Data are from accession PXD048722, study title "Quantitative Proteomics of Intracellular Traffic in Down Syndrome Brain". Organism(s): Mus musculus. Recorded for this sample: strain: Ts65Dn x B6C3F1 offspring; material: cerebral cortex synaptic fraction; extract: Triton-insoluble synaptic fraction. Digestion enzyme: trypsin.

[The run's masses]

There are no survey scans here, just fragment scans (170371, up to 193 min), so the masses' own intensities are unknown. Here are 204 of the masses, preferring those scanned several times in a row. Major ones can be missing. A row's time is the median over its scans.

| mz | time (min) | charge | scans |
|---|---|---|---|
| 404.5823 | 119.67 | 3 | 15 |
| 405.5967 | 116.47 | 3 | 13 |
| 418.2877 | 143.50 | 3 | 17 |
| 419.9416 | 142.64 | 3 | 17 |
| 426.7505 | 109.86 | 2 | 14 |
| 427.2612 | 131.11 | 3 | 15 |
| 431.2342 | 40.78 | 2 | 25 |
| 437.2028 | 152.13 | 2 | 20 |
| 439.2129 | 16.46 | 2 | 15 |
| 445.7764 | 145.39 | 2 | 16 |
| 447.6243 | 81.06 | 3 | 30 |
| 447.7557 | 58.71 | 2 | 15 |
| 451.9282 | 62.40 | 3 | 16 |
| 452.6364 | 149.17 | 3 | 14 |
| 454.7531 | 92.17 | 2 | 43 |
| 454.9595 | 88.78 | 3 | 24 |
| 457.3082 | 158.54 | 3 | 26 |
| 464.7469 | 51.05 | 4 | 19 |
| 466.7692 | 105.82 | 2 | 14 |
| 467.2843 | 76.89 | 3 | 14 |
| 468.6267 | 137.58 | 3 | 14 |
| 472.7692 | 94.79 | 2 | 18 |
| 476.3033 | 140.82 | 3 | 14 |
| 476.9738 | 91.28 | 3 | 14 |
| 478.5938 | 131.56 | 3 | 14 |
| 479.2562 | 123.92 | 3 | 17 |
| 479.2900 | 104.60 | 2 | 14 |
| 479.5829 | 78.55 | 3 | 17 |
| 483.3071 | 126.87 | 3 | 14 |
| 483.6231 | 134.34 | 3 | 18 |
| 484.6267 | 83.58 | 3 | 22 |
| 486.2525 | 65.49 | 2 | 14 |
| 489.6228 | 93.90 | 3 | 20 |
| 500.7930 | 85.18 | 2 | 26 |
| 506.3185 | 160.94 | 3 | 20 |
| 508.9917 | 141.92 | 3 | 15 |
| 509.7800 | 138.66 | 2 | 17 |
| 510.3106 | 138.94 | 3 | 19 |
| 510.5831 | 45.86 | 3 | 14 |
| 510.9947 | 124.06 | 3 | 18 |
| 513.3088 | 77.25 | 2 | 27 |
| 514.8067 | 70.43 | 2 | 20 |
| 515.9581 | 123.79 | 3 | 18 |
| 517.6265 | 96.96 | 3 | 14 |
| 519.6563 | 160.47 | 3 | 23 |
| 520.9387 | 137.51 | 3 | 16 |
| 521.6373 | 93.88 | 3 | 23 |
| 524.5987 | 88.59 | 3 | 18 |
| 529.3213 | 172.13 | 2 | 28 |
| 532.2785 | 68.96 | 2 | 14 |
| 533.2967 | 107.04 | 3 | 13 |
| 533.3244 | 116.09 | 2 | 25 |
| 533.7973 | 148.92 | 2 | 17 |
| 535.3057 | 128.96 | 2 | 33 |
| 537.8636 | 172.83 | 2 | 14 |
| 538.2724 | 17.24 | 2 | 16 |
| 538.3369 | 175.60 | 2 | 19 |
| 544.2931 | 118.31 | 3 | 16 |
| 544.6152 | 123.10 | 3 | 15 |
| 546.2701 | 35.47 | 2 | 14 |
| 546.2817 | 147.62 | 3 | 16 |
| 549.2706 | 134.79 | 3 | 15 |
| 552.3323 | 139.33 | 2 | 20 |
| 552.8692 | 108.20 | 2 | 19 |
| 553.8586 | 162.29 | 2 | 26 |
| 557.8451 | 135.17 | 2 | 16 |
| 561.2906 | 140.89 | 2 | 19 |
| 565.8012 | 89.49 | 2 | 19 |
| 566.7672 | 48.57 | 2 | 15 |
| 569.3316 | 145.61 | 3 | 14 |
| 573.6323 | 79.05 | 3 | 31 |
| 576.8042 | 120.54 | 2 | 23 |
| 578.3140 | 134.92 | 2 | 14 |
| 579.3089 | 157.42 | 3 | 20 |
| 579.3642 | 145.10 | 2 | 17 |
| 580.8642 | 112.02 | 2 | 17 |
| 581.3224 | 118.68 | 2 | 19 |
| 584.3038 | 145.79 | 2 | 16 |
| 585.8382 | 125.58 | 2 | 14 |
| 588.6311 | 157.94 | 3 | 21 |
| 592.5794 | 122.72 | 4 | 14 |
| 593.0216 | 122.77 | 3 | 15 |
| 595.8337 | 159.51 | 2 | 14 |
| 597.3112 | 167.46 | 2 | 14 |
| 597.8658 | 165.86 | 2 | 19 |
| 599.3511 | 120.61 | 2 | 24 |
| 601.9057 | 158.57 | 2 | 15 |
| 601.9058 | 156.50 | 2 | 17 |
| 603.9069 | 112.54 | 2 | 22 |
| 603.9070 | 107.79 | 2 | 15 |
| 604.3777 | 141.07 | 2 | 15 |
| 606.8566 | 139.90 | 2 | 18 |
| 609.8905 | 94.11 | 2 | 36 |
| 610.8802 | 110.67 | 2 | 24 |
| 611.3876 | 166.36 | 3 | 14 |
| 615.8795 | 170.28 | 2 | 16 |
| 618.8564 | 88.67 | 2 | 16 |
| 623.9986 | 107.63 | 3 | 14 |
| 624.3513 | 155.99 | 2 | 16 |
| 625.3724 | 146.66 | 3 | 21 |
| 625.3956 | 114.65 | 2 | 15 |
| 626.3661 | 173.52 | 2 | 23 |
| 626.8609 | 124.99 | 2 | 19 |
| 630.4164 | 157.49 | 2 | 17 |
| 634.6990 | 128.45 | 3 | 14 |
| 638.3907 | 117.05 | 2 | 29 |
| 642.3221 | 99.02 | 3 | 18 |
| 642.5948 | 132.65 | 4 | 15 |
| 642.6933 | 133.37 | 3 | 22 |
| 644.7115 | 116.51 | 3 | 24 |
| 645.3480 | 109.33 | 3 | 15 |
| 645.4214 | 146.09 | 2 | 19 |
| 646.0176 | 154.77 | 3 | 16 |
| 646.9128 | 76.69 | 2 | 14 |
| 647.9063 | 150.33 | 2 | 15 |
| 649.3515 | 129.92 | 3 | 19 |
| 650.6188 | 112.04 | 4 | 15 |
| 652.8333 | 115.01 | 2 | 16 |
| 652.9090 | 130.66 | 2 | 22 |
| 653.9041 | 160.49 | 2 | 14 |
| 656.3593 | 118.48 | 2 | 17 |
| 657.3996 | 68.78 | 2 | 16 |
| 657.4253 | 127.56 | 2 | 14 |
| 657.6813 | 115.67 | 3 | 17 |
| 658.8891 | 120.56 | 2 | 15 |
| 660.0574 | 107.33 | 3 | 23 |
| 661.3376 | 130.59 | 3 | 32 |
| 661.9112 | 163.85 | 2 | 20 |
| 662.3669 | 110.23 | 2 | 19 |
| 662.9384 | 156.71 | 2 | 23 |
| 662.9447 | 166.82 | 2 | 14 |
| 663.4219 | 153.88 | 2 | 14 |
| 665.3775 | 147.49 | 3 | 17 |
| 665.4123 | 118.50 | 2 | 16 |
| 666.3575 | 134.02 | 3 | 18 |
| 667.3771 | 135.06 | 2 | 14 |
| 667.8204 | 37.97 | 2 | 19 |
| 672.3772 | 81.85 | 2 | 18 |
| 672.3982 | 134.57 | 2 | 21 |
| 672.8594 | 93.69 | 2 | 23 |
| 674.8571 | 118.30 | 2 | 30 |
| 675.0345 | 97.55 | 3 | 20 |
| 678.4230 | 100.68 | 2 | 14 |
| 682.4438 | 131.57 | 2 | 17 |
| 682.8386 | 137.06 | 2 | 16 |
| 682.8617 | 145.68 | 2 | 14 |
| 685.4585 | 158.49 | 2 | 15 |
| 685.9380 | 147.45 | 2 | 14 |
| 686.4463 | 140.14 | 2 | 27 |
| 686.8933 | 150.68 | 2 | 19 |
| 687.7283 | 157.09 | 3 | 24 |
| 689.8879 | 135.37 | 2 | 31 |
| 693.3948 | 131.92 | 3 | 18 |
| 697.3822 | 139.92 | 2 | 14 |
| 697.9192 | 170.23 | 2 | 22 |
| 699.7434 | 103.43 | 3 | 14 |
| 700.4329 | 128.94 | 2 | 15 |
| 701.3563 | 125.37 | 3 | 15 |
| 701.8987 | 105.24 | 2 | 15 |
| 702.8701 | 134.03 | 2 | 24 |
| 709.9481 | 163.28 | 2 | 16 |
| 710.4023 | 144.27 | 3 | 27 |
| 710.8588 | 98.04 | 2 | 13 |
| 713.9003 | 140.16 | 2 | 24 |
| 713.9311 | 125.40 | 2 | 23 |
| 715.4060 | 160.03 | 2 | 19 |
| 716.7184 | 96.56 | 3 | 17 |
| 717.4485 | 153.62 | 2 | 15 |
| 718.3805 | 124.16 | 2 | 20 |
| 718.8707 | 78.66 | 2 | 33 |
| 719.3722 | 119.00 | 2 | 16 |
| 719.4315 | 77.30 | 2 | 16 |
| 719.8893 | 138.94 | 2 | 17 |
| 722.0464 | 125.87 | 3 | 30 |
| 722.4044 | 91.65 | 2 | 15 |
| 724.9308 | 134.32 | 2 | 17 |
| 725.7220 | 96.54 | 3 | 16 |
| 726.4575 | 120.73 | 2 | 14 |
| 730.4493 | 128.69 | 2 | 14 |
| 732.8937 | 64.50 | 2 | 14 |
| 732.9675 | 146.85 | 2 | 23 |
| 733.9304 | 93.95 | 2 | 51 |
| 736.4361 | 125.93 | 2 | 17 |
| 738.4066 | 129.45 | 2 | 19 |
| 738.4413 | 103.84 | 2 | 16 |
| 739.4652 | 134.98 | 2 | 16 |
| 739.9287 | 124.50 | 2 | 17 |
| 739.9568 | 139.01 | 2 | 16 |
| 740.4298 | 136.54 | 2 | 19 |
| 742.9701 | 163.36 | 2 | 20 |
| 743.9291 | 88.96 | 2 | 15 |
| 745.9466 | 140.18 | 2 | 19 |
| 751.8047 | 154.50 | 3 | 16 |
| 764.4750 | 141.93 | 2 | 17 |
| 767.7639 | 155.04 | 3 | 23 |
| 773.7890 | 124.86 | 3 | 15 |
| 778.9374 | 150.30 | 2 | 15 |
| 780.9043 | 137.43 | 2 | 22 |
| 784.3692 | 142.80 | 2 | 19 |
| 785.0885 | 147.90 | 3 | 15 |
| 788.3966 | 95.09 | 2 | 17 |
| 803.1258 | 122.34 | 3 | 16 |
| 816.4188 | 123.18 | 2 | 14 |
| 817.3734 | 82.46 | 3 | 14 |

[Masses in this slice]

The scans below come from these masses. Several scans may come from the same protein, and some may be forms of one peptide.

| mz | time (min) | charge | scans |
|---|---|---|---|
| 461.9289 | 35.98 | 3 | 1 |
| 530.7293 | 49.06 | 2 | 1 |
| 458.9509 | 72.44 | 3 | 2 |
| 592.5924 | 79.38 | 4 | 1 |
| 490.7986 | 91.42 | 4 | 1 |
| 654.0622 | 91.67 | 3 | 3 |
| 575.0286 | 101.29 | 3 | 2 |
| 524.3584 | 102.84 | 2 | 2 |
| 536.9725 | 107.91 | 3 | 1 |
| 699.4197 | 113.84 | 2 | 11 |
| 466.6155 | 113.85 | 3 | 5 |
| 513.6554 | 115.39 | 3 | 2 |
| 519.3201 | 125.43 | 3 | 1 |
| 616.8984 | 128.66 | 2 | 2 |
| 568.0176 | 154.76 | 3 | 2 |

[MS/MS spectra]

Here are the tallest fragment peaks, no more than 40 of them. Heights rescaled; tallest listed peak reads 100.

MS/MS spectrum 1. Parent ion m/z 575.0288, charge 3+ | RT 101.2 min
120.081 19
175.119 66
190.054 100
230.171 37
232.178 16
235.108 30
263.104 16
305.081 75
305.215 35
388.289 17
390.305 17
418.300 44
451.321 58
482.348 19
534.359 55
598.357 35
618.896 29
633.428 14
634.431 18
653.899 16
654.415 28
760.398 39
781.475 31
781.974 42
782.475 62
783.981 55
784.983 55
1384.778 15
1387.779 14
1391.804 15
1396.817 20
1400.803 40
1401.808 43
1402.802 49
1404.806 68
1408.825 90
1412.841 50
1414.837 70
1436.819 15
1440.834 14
Best match: [+304.2071]-LLK[+304.2071]GESALQR
Confidence in the match: 99%
Next best: nothing close
From: Arf-GAP with coiled-coil, ANK repeat and PH domain-containing protein 2 (Acap2, Q6ZQK5)
Explained peaks:
* 175.12 = y1
* 305.22 = tag ion
* 390.31 = a1
* 418.30 = b1
* 482.35 = b3²⁺
* 618.90 = b6²⁺
* 654.42 = b7²⁺
* 760.40 = y7

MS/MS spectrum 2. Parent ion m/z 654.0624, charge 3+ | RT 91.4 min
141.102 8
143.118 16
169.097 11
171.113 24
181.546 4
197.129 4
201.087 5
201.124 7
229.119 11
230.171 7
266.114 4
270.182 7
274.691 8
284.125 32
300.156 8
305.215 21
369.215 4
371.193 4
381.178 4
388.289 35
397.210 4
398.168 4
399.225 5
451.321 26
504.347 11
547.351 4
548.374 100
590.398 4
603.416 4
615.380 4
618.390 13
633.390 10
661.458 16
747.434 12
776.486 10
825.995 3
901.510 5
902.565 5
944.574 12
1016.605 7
Best match: VAVEAK[+304.2071]NPADLPK[+304.2071]
Confidence in the match: 99%
Next best: nothing close
From: Elongation factor 2 (Eef2, P58252)
Explained peaks:
* 141.10 = int. PA-CO
* 143.12 = a2
* 169.10 = int. PA
* 171.11 = b2
* 201.09 = int. EA
* 201.12 = int. VE-CO
* 229.12 = int. VE
* 270.18 = b3
* 274.69 = y2²⁺
* 284.13 = int. PAD
* 300.16 = int. AVE
* 305.22 = tag ion
* 371.19 = int. AVEA
* 397.21 = int. PADL
* 398.17 = int. NPAD
* 399.23 = b4
* 451.32 = y1
* 504.35 = int. AK[+304.2071]
* 547.35 = int. K[+304.2071]N
* 548.37 = y2
* 615.38 = int. EAK[+304.2071]-H2O
* 618.39 = int. AK[+304.2071]N
* 633.39 = int. EAK[+304.2071]
* 661.46 = y3
* 747.43 = int. EAK[+304.2071]N
* 776.49 = y4
* 902.57 = b6
* 944.57 = y6
* 1016.61 = b7

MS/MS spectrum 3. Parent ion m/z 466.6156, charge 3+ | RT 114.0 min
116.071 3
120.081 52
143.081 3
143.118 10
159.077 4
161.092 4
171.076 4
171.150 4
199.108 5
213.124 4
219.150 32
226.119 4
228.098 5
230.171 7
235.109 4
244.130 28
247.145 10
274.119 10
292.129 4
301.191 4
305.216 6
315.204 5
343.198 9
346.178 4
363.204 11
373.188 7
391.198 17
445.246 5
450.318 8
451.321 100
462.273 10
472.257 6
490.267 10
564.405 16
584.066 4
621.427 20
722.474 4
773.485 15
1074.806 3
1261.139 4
Best match: VFSGVVSTGLK[+304.2071]
Confidence in the match: 99%
Next best: nothing close
From: Elongation factor 2 (Eef2, P58252)
Explained peaks:
* 120.08 = immonium F
* 159.08 = int. TG
* 219.15 = a2
* 226.12 = int. SGV-H2O
* 235.11 = int. FS
* 244.13 = int. SGV
* 247.15 = b2
* 274.12 = int. FSG-H2O
* 292.13 = int. FSG
* 305.22 = tag ion
* 343.20 = int. SGVV
* 363.20 = a4
* 373.19 = b4-H2O
* 391.20 = b4
* 451.32 = y1
* 462.27 = a5
* 472.26 = b5-H2O
* 490.27 = b5
* 564.41 = y2
* 621.43 = y3
* 722.47 = y4

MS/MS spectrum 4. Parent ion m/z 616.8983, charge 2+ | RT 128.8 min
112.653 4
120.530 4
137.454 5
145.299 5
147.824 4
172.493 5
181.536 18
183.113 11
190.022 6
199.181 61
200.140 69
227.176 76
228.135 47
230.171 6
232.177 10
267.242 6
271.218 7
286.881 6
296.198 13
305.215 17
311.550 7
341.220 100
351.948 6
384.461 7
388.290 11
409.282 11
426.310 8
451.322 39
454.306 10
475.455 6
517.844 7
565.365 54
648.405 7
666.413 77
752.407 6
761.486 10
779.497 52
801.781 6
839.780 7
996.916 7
Best match: ILNILTNK[+304.2071]
Confidence in the match: 99%
Next best: nothing close
From: Neurobeachin (Nbea, Q9EPN1)
Explained peaks:
* 199.18 = a2
* 200.14 = int. LN-CO
* 227.18 = b2
* 228.14 = int. LN
* 305.22 = tag ion
* 341.22 = b3
* 426.31 = a4
* 451.32 = y1
* 454.31 = b4
* 565.37 = y2
* 648.41 = y3-H2O
* 666.41 = y3
* 761.49 = y4-H2O
* 779.50 = y4

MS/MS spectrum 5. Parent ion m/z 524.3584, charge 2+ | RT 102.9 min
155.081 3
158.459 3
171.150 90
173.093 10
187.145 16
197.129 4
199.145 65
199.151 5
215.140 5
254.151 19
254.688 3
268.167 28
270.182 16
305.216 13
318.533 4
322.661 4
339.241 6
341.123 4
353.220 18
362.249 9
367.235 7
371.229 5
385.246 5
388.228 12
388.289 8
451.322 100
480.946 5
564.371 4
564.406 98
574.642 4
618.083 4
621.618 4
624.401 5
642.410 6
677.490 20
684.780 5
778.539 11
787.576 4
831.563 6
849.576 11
Best match: VVATLLK[+304.2071]
Confidence in the match: 98%
Next best: nothing close
From: Neurobeachin (Nbea, Q9EPN1)
Explained peaks:
* 155.08 = int. AT-H2O
* 171.15 = a2
* 173.09 = int. AT
* 187.15 = int. TL-CO
* 197.13 = int. TL-H2O
* 199.15 = b2
* 215.14 = int. TL
* 270.18 = b3
* 305.22 = tag ion
* 353.22 = b4-H2O
* 371.23 = b4
* 385.25 = int. VATL
* 451.32 = y1
* 564.41 = y2
* 677.49 = y3
* 778.54 = y4
* 831.56 = y5-H2O
* 849.58 = y5

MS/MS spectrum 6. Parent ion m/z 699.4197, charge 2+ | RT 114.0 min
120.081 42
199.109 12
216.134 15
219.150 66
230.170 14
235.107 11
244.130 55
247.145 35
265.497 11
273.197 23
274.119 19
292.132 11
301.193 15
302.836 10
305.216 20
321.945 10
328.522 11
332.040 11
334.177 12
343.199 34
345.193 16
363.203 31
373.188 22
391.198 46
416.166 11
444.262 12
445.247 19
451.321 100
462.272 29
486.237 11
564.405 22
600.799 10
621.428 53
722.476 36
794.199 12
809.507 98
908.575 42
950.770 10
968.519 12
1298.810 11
The same neutral mass as scan 3, in a different charge state and at about the same time. The peaks in common include that scan's b2, b4, y1, y2, y3 and y4.
Best match: VFSGVVSTGLK[+304.2071]
Confidence in the match: 99%
Next best: nothing close
From: Elongation factor 2 (Eef2, P58252)
Explained peaks:
* 120.08 = immonium F
* 219.15 = a2
* 235.11 = int. FS
* 244.13 = int. SGV
* 247.15 = b2
* 274.12 = int. FSG-H2O
* 292.13 = int. FSG
* 305.22 = tag ion
* 334.18 = b3
* 343.20 = int. SGVV
* 363.20 = a4
* 373.19 = b4-H2O
* 391.20 = b4
* 451.32 = y1
* 564.41 = y2
* 621.43 = y3
* 722.48 = y4
* 809.51 = y5
* 908.58 = y6

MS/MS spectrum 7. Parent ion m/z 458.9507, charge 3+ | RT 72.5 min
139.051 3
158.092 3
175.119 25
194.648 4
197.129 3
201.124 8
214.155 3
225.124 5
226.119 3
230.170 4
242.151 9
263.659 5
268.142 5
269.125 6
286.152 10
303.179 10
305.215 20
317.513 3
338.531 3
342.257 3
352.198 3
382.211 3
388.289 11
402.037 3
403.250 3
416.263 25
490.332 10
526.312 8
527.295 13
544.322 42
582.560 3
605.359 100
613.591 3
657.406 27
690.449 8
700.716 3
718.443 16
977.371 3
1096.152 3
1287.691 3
Best match: [+304.2071]-ATQLLQQLR
Confidence in the match: 45%
Next best: nothing close
Explained peaks:
* 158.09 = y1-NH3
* 175.12 = y1
* 214.16 = int. QL-CO
* 242.15 = int. QL
* 305.22 = tag ion
* 416.26 = y3
* 526.31 = y4-H2O
* 527.30 = y4-NH3
* 544.32 = y4
* 605.36 = b3
* 657.41 = y5
* 690.45 = a4
* 718.44 = b4

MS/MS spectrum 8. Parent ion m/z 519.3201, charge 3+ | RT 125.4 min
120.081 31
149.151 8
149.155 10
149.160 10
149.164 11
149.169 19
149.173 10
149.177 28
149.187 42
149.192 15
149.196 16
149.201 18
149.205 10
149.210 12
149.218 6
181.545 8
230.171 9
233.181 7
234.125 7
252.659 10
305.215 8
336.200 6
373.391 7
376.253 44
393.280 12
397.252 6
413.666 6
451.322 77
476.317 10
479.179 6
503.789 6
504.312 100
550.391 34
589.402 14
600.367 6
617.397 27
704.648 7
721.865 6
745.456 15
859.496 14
Best match: [+304.2071]-AQLQNFVK[+304.2071]
Confidence in the match: 99%
Next best: nothing close
From: Arf-GAP with coiled-coil, ANK repeat and PH domain-containing protein 2 (Acap2, Q6ZQK5)
Explained peaks:
* 120.08 = immonium F
* 305.22 = tag ion
* 376.25 = b1
* 451.32 = y1
* 476.32 = a2
* 504.31 = b2
* 550.39 = y2
* 589.40 = a3
* 600.37 = b3-NH3
* 617.40 = b3
* 745.46 = b4
* 859.50 = b5

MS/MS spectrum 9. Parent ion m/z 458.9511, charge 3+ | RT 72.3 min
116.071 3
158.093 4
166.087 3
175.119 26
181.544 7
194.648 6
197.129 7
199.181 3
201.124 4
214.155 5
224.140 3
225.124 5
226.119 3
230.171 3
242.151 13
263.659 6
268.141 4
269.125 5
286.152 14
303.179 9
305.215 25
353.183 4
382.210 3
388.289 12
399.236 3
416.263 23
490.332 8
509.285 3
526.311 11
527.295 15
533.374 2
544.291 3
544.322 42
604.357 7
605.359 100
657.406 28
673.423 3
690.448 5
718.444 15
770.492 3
Best match: [+304.2071]-ATQLLQQLR
Confidence in the match: 60%
Next best: [+304.2071]-ATQLQLQLR (prob. 10%)
Explained peaks (best match):
* 158.09 = y1-NH3
* 175.12 = y1
* 214.16 = int. QL-CO
* 242.15 = int. QL
* 305.22 = tag ion
* 399.24 = y3-NH3
* 416.26 = y3
* 526.31 = y4-H2O
* 527.30 = y4-NH3
* 544.32 = y4
* 605.36 = b3
* 657.41 = y5
* 690.45 = a4
* 718.44 = b4
* 770.49 = y6

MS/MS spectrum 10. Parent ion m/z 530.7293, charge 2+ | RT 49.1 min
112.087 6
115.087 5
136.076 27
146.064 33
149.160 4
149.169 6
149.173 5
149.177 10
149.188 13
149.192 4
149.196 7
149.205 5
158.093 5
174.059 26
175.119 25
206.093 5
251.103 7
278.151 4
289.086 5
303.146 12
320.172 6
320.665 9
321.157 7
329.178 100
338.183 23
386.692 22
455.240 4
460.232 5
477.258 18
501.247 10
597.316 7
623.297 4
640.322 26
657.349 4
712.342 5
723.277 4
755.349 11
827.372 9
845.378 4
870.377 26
Best match: [+42.0106]-MDDYRYR
Confidence in the match: 75%
Next best: nothing close
From: Synaptic vesicle glycoprotein 2B (Sv2b, Q8BG39), if the peptide is right
Explained peaks:
* 112.09 = immonium R-NH3
* 136.08 = immonium Y
* 146.06 = a1
* 158.09 = y1-NH3
* 174.06 = b1
* 175.12 = y1
* 289.09 = b2
* 320.17 = y2-H2O
* 320.67 = y4-NH3²⁺
* 321.16 = y2-NH3
* 329.18 = y4²⁺
* 338.18 = y2
* 386.69 = y5²⁺
* 477.26 = y3-NH3
* 640.32 = y4-NH3
* 657.35 = y4
* 723.28 = b5
* 755.35 = y5-NH3
* 870.38 = y6-NH3

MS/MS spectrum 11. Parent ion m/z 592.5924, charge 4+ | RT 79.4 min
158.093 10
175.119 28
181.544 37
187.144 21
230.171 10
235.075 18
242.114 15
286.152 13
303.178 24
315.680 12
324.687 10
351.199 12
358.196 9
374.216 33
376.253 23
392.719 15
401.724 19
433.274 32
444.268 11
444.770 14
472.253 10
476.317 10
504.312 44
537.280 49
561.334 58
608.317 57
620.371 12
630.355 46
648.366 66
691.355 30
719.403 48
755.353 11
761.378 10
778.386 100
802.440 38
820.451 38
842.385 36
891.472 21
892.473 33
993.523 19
Best match: [+304.2071]-GAAGSGPVVLPAGMINPSVPIR selected as M+3
Confidence in the match: 90%
Next best: nothing close
From: Neurobeachin (Nbea, Q9EPN1)
Explained peaks:
* 158.09 = y1-NH3
* 175.12 = y1
* 242.11 = int. SGP
* 433.27 = b2
* 476.32 = a3
* 504.31 = b3
* 561.33 = b4
* 620.37 = a5
* 630.36 = b5-H2O
* 648.37 = b5
* 802.44 = b7

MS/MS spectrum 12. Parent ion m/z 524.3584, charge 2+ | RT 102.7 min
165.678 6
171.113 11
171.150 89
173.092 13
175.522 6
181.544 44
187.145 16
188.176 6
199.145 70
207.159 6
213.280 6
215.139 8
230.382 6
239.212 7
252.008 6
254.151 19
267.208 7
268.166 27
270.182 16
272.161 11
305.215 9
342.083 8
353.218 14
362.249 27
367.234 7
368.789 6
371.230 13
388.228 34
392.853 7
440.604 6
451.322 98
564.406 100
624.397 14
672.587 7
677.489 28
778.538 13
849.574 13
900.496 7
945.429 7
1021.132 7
Same precursor as scan 5 and at about the same time. Recurring here: that scan's b2, b3, b4, y1, y2, y3, y4 and y5.
Best match: VVATLLK[+304.2071]
Confidence in the match: 98%
Next best: nothing close
From: Neurobeachin (Nbea, Q9EPN1)
Explained peaks:
* 171.11 = int. VA
* 171.15 = a2
* 173.09 = int. AT
* 187.15 = int. TL-CO
* 199.15 = b2
* 215.14 = int. TL
* 254.15 = int. VAT-H2O
* 270.18 = b3
* 272.16 = int. VAT
* 305.22 = tag ion
* 353.22 = b4-H2O
* 371.23 = b4
* 451.32 = y1
* 564.41 = y2
* 677.49 = y3
* 778.54 = y4
* 849.57 = y5

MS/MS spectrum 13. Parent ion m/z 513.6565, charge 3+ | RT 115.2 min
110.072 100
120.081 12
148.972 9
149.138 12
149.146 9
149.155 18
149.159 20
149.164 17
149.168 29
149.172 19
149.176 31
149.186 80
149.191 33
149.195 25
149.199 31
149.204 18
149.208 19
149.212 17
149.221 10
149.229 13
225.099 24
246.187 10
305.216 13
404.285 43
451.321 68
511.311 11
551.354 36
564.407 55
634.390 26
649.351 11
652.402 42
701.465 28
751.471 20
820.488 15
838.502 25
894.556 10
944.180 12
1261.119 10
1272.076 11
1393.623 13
Best match: [+304.2071]-VFTVSHIK[+304.2071]
Confidence in the match: 99%
Next best: nothing close
From: Synaptic vesicle glycoprotein 2B (Sv2b, Q8BG39)
Explained peaks:
* 110.07 = immonium H
* 120.08 = immonium F
* 225.10 = int. SH
* 305.22 = tag ion
* 404.29 = b1
* 451.32 = y1
* 551.35 = b2
* 564.41 = y2
* 634.39 = b3-H2O
* 652.40 = b3
* 701.47 = y3
* 751.47 = b4
* 820.49 = b5-H2O
* 838.50 = b5

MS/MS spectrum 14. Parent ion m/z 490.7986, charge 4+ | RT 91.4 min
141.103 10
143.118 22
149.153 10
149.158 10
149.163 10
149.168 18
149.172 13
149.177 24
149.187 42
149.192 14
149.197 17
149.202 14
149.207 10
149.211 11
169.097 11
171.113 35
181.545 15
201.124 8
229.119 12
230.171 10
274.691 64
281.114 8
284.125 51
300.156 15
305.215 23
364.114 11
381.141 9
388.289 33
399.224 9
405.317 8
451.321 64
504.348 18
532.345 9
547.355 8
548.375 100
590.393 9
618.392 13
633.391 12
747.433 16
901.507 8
The same neutral mass as scan 2, in a different charge state and at about the same time. Recurring here: that scan's b2, b4, y1, y2 and y2²⁺.
Best match: VAVEAK[+304.2071]NPADLPK[+304.2071]
Confidence in the match: 70%
Next best: nothing close
From: Elongation factor 2 (Eef2, P58252), if the peptide is right
Explained peaks:
* 143.12 = a2
* 171.11 = b2
* 274.69 = y2²⁺
* 284.13 = int. PAD
* 300.16 = int. AVE
* 305.22 = tag ion
* 399.22 = b4
* 451.32 = y1
* 548.38 = y2
* 618.39 = int. AK[+304.2071]N
* 633.39 = int. EAK[+304.2071]
* 747.43 = int. EAK[+304.2071]N

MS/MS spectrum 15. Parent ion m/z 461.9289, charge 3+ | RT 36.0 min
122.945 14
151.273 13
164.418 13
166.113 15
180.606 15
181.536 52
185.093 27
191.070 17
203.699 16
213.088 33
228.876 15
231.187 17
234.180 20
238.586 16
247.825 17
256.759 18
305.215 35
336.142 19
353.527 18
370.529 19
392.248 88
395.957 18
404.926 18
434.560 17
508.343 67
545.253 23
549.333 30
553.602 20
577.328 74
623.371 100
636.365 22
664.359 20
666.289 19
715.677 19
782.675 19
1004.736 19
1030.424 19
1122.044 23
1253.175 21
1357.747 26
Best match: [+304.2071]-SANSPDGK[+304.2071]
Confidence in the match: 95%
Next best: nothing close
From: Elongation factor 2 (Eef2, P58252)
Explained peaks:
* 305.22 = tag ion
* 392.25 = b1
* 508.34 = y2
* 549.33 = a3
* 577.33 = b3
* 623.37 = y3
* 636.37 = a4
* 664.36 = b4

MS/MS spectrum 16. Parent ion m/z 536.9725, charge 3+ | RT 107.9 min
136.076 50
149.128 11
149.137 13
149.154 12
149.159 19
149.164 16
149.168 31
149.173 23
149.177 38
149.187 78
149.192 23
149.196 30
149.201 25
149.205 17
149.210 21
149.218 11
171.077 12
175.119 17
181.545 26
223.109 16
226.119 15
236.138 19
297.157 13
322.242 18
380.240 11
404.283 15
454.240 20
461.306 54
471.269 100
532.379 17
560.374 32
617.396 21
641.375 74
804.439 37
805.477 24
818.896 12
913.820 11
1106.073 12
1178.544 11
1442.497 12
Best match: [+304.2071]-VGVGTSYGLPQAR
Confidence in the match: 99%
Next best: nothing close
From: Neurobeachin (Nbea, Q9EPN1)
Explained peaks:
* 136.08 = immonium Y
* 175.12 = y1
* 226.12 = int. PQ
* 236.14 = y4²⁺
* 297.16 = int. PQA
* 404.28 = b1
* 454.24 = y4-NH3
* 461.31 = b2
* 471.27 = y4
* 532.38 = a3
* 560.37 = b3
* 617.40 = b4
* 641.38 = y6
* 804.44 = y7
* 805.48 = b6

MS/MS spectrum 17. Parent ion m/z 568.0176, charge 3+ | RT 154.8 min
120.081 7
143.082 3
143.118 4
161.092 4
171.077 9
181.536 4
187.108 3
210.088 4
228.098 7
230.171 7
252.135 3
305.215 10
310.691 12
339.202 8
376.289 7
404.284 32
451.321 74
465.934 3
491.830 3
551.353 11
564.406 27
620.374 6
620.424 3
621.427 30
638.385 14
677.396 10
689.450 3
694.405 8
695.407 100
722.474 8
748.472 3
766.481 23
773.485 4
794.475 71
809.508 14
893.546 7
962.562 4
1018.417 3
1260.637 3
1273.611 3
Against scan 3, this peptide measures about 304.21 Da heavier. The peaks in common include scan 3's y1, y2, y3 and y4. Moved by the same mass: scan 3's b2 to 551.35, b4 to 695.41, b5 to 794.48.
Best match: [+304.2071]-VFSGVVSTGLK[+304.2071]
Confidence in the match: 99%
Next best: nothing close
From: Elongation factor 2 (Eef2, P58252)
Explained peaks:
* 120.08 = immonium F
* 187.11 = int. VS
* 305.22 = tag ion
* 376.29 = a1
* 404.28 = b1
* 451.32 = y1
* 551.35 = b2
* 564.41 = y2
* 620.37 = b3-H2O
* 621.43 = y3
* 638.39 = b3
* 677.40 = b4-H2O
* 695.41 = b4
* 722.47 = y4
* 766.48 = a5
* 794.48 = b5
* 809.51 = y5
* 893.55 = b6
* 962.56 = b7-H2O

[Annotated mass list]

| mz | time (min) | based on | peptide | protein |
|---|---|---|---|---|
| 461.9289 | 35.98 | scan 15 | [+304.2071]-SANSPDGK[+304.2071] | Eef2 |
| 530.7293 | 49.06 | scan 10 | [+42.0106]-MDDYRYR (uncertain) | Sv2b, if the peptide is right |
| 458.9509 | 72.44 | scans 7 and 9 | [+304.2071]-ATQLLQQLR (uncertain) | - |
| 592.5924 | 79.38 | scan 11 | [+304.2071]-GAAGSGPVVLPAGMINPSVPIR selected as M+3 | Nbea |
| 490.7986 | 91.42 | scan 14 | VAVEAK[+304.2071]NPADLPK[+304.2071] (uncertain) | Eef2, if the peptide is right |
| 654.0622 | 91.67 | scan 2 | VAVEAK[+304.2071]NPADLPK[+304.2071] | Eef2 |
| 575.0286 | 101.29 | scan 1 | [+304.2071]-LLK[+304.2071]GESALQR | Acap2 |
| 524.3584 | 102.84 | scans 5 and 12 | VVATLLK[+304.2071] | Nbea |
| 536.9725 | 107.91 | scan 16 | [+304.2071]-VGVGTSYGLPQAR | Nbea |
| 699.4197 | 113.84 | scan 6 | VFSGVVSTGLK[+304.2071] | Eef2 |
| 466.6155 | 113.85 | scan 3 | VFSGVVSTGLK[+304.2071] | Eef2 |
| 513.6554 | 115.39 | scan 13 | [+304.2071]-VFTVSHIK[+304.2071] | Sv2b |
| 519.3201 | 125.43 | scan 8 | [+304.2071]-AQLQNFVK[+304.2071] | Acap2 |
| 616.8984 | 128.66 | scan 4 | ILNILTNK[+304.2071] | Nbea |
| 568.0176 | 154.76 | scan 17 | [+304.2071]-VFSGVVSTGLK[+304.2071] | Eef2 |

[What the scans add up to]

- Scans 1 and 8: 2 peptides of Arf-GAP with coiled-coil, ANK repeat and PH domain-containing protein 2 (Acap2, Q6ZQK5). These scans cover residues 107-114 and 395-404 of its 770 residues.
- Scans 2, 3, 6, 15 and 17: 3 peptides of Elongation factor 2 (Eef2, P58252). These scans cover residues 276-283, 416-426 and 507-519 of its 858 residues. Scan 14 may belong here too.
- Scans 4, 5, 11, 12 and 16: 4 peptides of Neurobeachin (Nbea, Q9EPN1). These scans cover residues 37-58, 837-843, 2033-2040 and 2247-2259 of its 2936 residues.